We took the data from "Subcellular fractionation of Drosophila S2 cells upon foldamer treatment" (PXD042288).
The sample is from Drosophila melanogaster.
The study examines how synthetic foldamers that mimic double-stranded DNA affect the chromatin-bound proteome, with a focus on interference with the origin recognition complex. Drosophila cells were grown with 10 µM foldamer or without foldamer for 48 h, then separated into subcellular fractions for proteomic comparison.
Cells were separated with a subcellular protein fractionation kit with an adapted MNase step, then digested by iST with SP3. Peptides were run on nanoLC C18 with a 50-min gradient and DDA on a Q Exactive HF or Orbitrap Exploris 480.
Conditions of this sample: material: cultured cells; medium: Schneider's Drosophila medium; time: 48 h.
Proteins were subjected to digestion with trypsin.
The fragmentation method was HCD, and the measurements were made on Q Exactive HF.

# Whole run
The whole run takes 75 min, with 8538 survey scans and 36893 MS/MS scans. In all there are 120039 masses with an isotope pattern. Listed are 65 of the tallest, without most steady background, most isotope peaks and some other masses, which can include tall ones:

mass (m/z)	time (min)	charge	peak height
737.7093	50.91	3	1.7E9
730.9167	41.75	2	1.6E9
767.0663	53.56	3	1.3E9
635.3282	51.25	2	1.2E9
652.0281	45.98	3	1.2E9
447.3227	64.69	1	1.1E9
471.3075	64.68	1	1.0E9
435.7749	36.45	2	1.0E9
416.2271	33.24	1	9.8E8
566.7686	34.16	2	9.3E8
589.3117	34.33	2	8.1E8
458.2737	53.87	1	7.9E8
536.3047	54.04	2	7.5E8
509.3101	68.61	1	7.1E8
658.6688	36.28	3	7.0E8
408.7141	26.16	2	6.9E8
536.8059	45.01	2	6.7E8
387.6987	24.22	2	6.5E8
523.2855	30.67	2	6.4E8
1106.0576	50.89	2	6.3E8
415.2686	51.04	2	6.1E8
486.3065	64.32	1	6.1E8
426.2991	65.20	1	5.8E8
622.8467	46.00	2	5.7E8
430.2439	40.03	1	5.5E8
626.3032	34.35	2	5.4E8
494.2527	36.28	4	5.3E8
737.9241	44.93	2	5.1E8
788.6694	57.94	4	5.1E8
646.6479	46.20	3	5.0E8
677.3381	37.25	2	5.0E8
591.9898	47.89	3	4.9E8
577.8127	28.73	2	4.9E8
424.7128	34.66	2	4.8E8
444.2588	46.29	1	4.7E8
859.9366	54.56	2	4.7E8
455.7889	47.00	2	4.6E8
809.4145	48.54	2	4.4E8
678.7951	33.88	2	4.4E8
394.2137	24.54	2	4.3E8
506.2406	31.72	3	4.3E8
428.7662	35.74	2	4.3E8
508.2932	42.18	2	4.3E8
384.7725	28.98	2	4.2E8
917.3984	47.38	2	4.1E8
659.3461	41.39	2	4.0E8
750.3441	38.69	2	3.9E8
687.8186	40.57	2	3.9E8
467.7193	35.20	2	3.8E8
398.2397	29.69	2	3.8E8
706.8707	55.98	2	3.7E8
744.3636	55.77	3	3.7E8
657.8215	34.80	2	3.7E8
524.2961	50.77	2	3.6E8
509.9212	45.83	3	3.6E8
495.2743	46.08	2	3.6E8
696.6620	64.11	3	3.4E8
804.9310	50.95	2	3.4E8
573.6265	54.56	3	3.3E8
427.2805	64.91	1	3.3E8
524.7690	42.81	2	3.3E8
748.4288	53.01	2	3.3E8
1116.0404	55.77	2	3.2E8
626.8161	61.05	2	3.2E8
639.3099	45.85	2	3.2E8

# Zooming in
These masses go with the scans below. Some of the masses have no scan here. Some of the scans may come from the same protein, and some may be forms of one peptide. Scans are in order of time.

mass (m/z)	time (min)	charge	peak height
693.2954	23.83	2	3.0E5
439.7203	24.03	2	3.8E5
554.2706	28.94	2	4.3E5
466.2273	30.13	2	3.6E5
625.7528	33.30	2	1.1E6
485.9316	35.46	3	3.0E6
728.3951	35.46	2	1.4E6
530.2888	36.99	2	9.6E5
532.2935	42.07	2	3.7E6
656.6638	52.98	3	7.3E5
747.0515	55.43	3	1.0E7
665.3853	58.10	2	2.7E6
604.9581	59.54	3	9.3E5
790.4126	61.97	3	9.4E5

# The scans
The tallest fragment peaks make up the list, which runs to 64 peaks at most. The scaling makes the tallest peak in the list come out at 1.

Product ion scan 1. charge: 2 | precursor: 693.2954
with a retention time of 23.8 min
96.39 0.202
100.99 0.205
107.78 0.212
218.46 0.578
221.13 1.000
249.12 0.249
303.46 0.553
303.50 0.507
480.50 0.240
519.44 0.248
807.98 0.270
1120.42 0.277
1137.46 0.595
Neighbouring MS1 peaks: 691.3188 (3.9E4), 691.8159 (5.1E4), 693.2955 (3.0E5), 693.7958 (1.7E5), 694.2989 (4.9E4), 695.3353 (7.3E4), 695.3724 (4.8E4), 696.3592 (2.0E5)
Candidate sequences:
1. TFDNSNTNTEDK	60%
Source protein: Transforming acidic coiled-coil protein, isoform K (tacc, A0A0B4JD97), if the peptide is right
Peak labels: 221.13 is a_2, 249.12 is b_2, 1137.46 is y_10

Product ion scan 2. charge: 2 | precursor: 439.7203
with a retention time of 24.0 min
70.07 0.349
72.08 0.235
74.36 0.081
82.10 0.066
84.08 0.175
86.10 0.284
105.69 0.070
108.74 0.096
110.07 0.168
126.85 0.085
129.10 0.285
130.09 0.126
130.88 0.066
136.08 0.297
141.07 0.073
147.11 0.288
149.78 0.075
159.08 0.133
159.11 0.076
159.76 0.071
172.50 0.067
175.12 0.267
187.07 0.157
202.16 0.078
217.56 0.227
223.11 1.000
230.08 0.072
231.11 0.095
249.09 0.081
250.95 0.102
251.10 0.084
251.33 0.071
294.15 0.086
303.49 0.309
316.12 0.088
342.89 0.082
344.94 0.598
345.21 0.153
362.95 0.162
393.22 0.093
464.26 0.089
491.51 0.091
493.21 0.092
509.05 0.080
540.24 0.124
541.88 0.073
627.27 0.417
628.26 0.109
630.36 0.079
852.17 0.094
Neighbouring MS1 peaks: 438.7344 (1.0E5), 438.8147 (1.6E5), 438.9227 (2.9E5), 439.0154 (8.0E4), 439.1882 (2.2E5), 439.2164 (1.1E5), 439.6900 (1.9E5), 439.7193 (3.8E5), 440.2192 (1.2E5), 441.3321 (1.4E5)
Candidate sequences:
1. ADEVAVM(+15.99)K	99%
Source protein: Transforming acidic coiled-coil protein, isoform K (tacc, A0A0B4JD97)
Peak labels: 72.08 is imm(V), 84.08 is imm(K-NH3), 129.10 is y_1-H2O, 130.09 is y_1-NH3, 147.11 is y_1, 159.08 is a_2, 187.07 is b_2, 294.15 is y_2, 316.12 is b_3, 393.22 is y_3, 464.26 is y_4

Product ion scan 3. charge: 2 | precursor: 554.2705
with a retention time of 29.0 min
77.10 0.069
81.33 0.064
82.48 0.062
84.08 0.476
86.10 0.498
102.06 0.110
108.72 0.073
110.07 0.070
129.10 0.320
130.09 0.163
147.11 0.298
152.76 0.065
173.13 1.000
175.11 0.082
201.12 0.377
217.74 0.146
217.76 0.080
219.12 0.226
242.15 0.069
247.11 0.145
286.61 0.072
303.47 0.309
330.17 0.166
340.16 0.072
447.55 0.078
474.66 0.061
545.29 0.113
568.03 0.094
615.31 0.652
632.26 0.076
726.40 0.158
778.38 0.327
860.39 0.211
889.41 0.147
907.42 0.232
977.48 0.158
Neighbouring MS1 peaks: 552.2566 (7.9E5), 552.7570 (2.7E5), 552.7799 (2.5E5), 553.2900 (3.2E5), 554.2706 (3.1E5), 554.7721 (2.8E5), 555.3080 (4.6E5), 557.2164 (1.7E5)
Candidate sequences:
1. SLEYPNQEK	99%
Source protein: Transforming acidic coiled-coil protein, isoform K (tacc, A0A0B4JD97)
Peak labels: 84.08 is imm(K-NH3), 86.10 is imm(L/I), 102.06 is imm(E), 129.10 is y_1-H2O, 130.09 is y_1-NH3, 147.11 is y_1, 173.13 is a_2, 201.12 is b_2, 330.17 is b_3, 340.16 is internal PNQ, 615.31 is y_5, 778.38 is y_6, 889.41 is y_7-H2O, 907.42 is y_7

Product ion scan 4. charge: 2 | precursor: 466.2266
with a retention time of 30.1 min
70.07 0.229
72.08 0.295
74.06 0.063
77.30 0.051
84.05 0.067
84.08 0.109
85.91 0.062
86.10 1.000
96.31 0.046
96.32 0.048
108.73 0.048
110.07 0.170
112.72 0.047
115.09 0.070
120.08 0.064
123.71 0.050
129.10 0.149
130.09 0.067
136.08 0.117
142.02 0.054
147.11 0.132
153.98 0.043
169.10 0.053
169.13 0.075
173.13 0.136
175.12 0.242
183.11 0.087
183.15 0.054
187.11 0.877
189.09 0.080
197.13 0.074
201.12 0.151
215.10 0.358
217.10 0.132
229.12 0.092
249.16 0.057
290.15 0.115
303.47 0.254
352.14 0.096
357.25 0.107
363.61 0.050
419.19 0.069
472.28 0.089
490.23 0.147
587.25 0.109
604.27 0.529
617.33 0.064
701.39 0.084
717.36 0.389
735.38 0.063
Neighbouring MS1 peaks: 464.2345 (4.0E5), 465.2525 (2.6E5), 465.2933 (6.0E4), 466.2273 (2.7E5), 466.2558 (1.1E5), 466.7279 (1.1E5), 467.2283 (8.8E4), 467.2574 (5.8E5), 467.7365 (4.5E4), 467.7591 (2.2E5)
Candidate sequences:
1. DVLNAEDR	99%
Source protein: Transforming acidic coiled-coil protein, isoform K (tacc, A0A0B4JD97)
Peak labels: 72.08 is imm(V), 84.05 is imm(E-H2O), 86.10 is imm(L/I), 175.12 is y_1, 187.11 is a_2, 215.10 is b_2, 290.15 is y_2, 419.19 is y_3, 490.23 is y_4, 587.25 is y_5-NH3, 604.27 is y_5, 717.36 is y_6

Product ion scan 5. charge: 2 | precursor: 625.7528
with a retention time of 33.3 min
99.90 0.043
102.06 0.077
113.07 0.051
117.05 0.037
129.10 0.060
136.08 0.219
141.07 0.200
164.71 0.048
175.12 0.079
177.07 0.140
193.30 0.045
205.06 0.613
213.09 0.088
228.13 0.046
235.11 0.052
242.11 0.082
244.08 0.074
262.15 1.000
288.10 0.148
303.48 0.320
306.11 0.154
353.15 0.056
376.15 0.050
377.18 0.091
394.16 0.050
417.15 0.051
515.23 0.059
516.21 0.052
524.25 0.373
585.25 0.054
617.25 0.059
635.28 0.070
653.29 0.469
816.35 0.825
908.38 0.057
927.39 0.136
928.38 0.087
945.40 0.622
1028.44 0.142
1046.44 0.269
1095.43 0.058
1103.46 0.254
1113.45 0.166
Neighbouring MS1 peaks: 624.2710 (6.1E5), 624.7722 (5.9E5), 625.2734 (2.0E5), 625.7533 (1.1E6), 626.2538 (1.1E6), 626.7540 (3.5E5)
Candidate sequences:
1. M(+15.99)GTEYEFDSR	99%
Source protein: OTU domain-containing protein CG3251 (CG3251, Q9VR20)
Peak labels: 102.06 is imm(E), 136.08 is imm(Y), 141.07 is b_2-CH4SO, 175.12 is y_1, 177.07 is a_2, 205.06 is b_2, 242.11 is b_3-CH4SO, 262.15 is y_2, 288.10 is b_3-H2O, 306.11 is b_3, 377.18 is y_3, 394.16 is internal TEY, 417.15 is b_4-H2O, 524.25 is y_4, 635.28 is y_5-H2O, 653.29 is y_5, 816.35 is y_6, 927.39 is y_7-H2O, 945.40 is y_7, 1028.44 is y_8-H2O, 1046.44 is y_8, 1103.46 is y_9

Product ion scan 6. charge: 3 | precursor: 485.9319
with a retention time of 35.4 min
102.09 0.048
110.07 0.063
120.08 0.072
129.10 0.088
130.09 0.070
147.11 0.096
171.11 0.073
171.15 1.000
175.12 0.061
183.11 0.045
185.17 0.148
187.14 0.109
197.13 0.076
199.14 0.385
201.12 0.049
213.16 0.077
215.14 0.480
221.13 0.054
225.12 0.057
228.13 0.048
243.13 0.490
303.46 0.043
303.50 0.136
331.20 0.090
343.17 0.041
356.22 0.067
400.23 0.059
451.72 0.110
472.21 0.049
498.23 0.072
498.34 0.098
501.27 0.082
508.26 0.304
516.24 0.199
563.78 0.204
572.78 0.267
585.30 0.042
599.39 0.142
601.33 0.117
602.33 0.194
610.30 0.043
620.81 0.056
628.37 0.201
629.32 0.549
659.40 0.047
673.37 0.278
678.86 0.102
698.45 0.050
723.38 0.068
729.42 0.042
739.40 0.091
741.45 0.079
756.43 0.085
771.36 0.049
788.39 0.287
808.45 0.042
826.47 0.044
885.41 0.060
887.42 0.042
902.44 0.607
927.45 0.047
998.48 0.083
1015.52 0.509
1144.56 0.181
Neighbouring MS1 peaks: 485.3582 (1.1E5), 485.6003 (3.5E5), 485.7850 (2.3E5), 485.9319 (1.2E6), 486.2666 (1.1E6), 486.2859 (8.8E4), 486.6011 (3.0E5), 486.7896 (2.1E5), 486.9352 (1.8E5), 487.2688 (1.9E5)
Candidate sequences:
1. VVIELNDADRPSK	99%
Source protein: Protein arginine N-methyltransferase 5 (csul, Q9U6Y9)
Peak labels: 129.10 is y_1-H2O, 130.09 is y_1-NH3, 147.11 is y_1, 171.15 is a_2, 185.17 is internal VI-CO, 199.14 is b_2, 213.16 is internal VI, 215.14 is internal IE-CO, 225.12 is internal IE-H2O, 228.13 is internal LN, 243.13 is internal IE, 331.20 is y_3, 343.17 is internal LND, 356.22 is internal IEL, 451.72 is y_8²⁺, 508.26 is y_9²⁺, 563.78 is y_10-H2O²⁺, 572.78 is y_10²⁺, 585.30 is y_5-NH3, 602.33 is y_5, 620.81 is y_11-NH3²⁺, 629.32 is y_11²⁺, 673.37 is y_6, 678.86 is y_12²⁺, 771.36 is y_7-NH3, 788.39 is y_7, 885.41 is y_8-NH3, 902.44 is y_8, 1015.52 is y_9, 1144.56 is y_10

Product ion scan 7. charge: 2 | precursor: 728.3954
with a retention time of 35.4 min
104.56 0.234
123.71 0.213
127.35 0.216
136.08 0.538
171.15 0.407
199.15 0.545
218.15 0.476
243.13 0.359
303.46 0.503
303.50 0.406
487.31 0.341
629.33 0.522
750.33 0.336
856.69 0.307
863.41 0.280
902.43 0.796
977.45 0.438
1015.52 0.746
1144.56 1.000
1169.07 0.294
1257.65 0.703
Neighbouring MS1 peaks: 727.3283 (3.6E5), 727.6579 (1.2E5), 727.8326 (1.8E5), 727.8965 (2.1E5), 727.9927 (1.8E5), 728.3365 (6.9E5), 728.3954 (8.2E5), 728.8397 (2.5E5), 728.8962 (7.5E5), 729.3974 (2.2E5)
The same neutral mass as scan 6, at another charge and at about the same time. Recurring here: scan 6's b_2, y_8, y_9, y_10 and y_11²⁺.
Candidate sequences:
1. VVIELNDADRPSK	90%
Source protein: Protein arginine N-methyltransferase 5 (csul, Q9U6Y9)
Peak labels: 171.15 is a_2, 199.15 is b_2, 243.13 is internal IE, 487.31 is y_4, 629.33 is y_11²⁺, 902.43 is y_8, 1015.52 is y_9, 1144.56 is y_10, 1257.65 is y_11

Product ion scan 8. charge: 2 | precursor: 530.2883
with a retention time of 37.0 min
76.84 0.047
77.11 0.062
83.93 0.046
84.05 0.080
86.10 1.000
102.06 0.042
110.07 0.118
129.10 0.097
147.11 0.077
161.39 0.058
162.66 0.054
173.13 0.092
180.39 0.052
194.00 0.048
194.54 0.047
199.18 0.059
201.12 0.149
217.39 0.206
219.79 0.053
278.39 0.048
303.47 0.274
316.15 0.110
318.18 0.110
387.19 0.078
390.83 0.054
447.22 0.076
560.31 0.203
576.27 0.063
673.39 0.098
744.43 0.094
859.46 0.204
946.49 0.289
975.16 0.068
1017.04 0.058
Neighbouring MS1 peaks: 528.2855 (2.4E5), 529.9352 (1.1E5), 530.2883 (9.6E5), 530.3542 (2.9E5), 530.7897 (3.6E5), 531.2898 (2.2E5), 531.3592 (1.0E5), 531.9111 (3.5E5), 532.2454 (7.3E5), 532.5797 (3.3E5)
Candidate sequences:
1. ISDALLENGK	99%
Source protein: GM09012p (Dmel\CG1764, Q9VYF0)
Peak labels: 84.05 is imm(E-H2O), 86.10 is imm(L/I), 102.06 is imm(E), 129.10 is y_1-H2O, 147.11 is y_1, 173.13 is a_2, 201.12 is b_2, 316.15 is b_3, 318.18 is y_3, 387.19 is b_4, 447.22 is y_4, 560.31 is y_5, 673.39 is y_6, 744.43 is y_7, 859.46 is y_8, 946.49 is y_9

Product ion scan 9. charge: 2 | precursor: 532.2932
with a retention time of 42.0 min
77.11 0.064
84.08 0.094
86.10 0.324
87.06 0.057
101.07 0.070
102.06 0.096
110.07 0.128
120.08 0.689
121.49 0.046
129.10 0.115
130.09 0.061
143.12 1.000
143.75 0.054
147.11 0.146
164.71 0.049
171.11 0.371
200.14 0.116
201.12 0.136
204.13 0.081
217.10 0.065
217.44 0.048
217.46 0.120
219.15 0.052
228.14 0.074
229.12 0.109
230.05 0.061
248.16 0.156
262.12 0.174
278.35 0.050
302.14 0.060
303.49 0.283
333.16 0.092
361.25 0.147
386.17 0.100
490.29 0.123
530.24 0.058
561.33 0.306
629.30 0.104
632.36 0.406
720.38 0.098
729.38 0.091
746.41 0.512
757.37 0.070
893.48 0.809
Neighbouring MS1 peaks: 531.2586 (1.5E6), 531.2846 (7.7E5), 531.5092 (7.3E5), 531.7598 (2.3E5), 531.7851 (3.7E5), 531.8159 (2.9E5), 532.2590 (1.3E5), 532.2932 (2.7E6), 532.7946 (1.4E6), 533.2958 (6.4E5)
Candidate sequences:
1. AVFNAAELTK	99%
Source protein: Protein arginine N-methyltransferase 5 (csul, Q9U6Y9)
Peak labels: 84.08 is imm(K-NH3), 86.10 is imm(L/I), 87.06 is imm(N), 102.06 is imm(E), 120.08 is imm(F), 129.10 is y_1-H2O, 130.09 is y_1-NH3, 143.12 is a_2, 147.11 is y_1, 171.11 is b_2, 248.16 is y_2, 262.12 is internal FN, 333.16 is internal FNA, 361.25 is y_3, 386.17 is internal NAAE, 490.29 is y_4, 561.33 is y_5, 632.36 is y_6, 729.38 is y_7-NH3, 746.41 is y_7, 893.48 is y_8

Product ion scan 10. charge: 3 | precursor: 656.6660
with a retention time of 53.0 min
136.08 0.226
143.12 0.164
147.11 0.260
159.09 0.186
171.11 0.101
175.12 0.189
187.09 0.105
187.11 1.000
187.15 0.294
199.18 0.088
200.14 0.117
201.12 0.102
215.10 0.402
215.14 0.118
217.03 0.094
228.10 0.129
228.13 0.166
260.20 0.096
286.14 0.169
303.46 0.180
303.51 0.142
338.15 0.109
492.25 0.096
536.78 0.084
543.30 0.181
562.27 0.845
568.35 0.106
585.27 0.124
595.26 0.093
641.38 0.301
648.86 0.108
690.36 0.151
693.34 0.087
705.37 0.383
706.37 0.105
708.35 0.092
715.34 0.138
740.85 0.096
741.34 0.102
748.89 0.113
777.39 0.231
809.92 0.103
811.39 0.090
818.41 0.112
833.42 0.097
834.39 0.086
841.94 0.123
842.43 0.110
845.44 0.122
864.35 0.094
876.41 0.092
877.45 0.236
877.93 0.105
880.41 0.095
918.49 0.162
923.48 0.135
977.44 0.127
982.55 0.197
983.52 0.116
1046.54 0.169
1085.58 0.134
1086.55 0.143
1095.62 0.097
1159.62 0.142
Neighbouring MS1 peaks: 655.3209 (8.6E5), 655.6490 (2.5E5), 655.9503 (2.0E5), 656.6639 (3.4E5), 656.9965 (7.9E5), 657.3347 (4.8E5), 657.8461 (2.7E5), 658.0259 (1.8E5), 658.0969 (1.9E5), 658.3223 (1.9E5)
Candidate sequences:
1. DVAWAEHLQNVGNLM(+15.99)VR	99%
Source protein: Protein arginine N-methyltransferase 5 (csul, Q9U6Y9)
Peak labels: 159.09 is imm(W), 175.12 is y_1, 187.11 is a_2, 215.10 is b_2, 286.14 is b_3, 338.15 is internal AEH, 648.86 is y_11²⁺, 705.37 is y_6, 748.89 is y_13²⁺, 809.92 is y_14-CH4SO²⁺, 833.42 is y_14-NH3²⁺, 841.94 is y_14²⁺, 877.45 is y_15²⁺, 918.49 is y_8, 982.55 is y_9-CH4SO, 1046.54 is y_9, 1159.62 is y_10

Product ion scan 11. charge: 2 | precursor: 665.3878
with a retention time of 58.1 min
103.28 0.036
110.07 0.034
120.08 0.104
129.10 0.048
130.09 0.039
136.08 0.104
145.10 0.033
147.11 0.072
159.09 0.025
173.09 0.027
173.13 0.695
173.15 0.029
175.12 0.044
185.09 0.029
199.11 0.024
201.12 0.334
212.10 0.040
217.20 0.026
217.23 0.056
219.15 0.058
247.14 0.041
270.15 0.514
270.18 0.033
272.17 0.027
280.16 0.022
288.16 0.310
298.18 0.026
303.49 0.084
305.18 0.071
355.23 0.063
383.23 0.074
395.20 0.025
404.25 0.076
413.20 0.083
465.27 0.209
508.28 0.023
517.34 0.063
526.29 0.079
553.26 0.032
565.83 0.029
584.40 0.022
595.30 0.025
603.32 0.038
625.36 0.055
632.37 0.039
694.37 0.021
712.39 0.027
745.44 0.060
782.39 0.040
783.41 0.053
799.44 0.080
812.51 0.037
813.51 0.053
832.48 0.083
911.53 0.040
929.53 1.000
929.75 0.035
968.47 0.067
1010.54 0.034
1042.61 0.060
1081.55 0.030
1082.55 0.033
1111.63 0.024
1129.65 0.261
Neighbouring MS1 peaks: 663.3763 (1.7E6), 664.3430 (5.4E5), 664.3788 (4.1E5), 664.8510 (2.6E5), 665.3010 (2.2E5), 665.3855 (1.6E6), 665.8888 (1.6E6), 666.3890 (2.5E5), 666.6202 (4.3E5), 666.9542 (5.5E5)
Candidate sequences: not identified

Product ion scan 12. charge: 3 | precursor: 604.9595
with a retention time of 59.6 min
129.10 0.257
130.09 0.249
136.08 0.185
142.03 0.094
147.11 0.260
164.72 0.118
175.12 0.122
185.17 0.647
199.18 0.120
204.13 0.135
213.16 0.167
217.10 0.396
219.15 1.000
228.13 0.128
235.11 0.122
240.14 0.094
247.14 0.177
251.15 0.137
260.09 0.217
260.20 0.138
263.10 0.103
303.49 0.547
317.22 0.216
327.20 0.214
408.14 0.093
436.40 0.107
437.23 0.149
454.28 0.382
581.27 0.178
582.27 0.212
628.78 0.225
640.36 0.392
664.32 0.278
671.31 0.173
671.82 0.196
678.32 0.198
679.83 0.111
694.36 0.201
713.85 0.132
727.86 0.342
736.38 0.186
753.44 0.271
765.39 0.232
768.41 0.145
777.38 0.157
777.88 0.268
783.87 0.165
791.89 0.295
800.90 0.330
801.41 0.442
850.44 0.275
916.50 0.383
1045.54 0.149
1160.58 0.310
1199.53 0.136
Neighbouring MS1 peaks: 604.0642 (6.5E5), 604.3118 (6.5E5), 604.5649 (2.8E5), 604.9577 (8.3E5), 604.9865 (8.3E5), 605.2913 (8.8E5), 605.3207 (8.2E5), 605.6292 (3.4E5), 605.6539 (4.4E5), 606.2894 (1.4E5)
Candidate sequences:
1. FVSGDFDEYLWHLGK	99%
Source protein: OTU domain-containing protein CG3251 (CG3251, Q9VR20)
Peak labels: 129.10 is y_1-H2O, 130.09 is y_1-NH3, 136.08 is imm(Y), 147.11 is y_1, 204.13 is y_2, 219.15 is a_2, 247.14 is b_2, 260.09 is internal SGD, 317.22 is y_3, 437.23 is internal LWH, 454.28 is y_4, 640.36 is y_5, 753.44 is y_6, 783.87 is y_13²⁺, 916.50 is y_7, 1045.54 is y_8, 1160.58 is y_9

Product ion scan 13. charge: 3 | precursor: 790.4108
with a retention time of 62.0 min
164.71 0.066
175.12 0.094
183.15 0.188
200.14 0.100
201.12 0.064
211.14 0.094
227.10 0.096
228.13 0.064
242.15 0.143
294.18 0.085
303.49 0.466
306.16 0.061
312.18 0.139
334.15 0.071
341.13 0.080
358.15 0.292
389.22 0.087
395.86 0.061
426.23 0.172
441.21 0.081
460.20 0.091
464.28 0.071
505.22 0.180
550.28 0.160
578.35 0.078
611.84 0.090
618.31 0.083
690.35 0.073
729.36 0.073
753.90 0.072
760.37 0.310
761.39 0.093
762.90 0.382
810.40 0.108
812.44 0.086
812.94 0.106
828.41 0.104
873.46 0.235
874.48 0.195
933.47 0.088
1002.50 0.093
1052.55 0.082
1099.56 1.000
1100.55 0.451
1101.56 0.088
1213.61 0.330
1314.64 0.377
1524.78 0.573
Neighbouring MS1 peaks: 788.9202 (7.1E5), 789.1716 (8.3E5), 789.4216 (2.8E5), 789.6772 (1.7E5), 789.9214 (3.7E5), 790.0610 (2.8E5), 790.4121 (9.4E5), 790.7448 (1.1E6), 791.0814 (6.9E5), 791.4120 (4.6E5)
Candidate sequences:
1. GNWFIQVPITNPELATFEHR	90%
Source protein: Protein arginine N-methyltransferase 5 (csul, Q9U6Y9)
Peak labels: 175.12 is y_1, 183.15 is internal PI-CO, 200.14 is internal QV-CO, 211.14 is internal PI, 227.10 is internal PE, 228.13 is internal QV, 242.15 is internal IQ, 306.16 is internal WF-CO, 312.18 is y_2, 334.15 is internal WF, 341.13 is b_3-NH3, 358.15 is b_3, 389.22 is internal FIQ, 426.23 is internal PITN, 505.22 is b_4, 550.28 is y_9²⁺, 618.31 is b_5, 753.90 is y_13-H2O²⁺, 760.37 is y_6, 762.90 is y_13²⁺, 812.44 is y_14²⁺, 812.94 is y_14²⁺ M+1, 828.41 is b_7-NH3, 873.46 is y_7, 1002.50 is y_8, 1099.56 is y_9, 1213.61 is y_10, 1314.64 is y_11, 1524.78 is y_13

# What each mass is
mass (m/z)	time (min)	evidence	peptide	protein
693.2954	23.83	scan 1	TFDNSNTNTEDK (uncertain)	tacc, if the peptide is right
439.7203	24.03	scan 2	ADEVAVM(+15.99)K	tacc
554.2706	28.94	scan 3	SLEYPNQEK	tacc
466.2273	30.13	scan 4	DVLNAEDR	tacc
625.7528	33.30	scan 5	M(+15.99)GTEYEFDSR	CG3251
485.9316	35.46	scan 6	VVIELNDADRPSK	csul
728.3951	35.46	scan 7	VVIELNDADRPSK	csul
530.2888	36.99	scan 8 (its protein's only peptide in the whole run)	ISDALLENGK	GM09012p (Q9VYF0) (rests on one peptide)
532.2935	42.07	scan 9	AVFNAAELTK	csul
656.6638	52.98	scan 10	DVAWAEHLQNVGNLM(+15.99)VR	csul
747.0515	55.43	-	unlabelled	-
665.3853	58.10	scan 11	unlabelled	-
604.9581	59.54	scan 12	FVSGDFDEYLWHLGK	CG3251
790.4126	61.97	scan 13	GNWFIQVPITNPELATFEHR	csul

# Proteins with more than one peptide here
- Scans 2, 3 and 4: 3 peptides of Transforming acidic coiled-coil protein, isoform K (tacc, A0A0B4JD97). These scans cover residues 282-289, 427-435 and 825-832 of its 1322 residues. Scan 1 may belong here too.
- Scans 5 and 12: 2 peptides of OTU domain-containing protein CG3251 (CG3251, Q9VR20). These scans cover residues 77-91 and 192-201 of its 495 residues.
- Scans 6, 7, 9, 10 and 13: 4 peptides of Protein arginine N-methyltransferase 5 (csul, Q9U6Y9). These scans cover residues 91-107, 131-150, 185-197 and 350-359 of its 610 residues.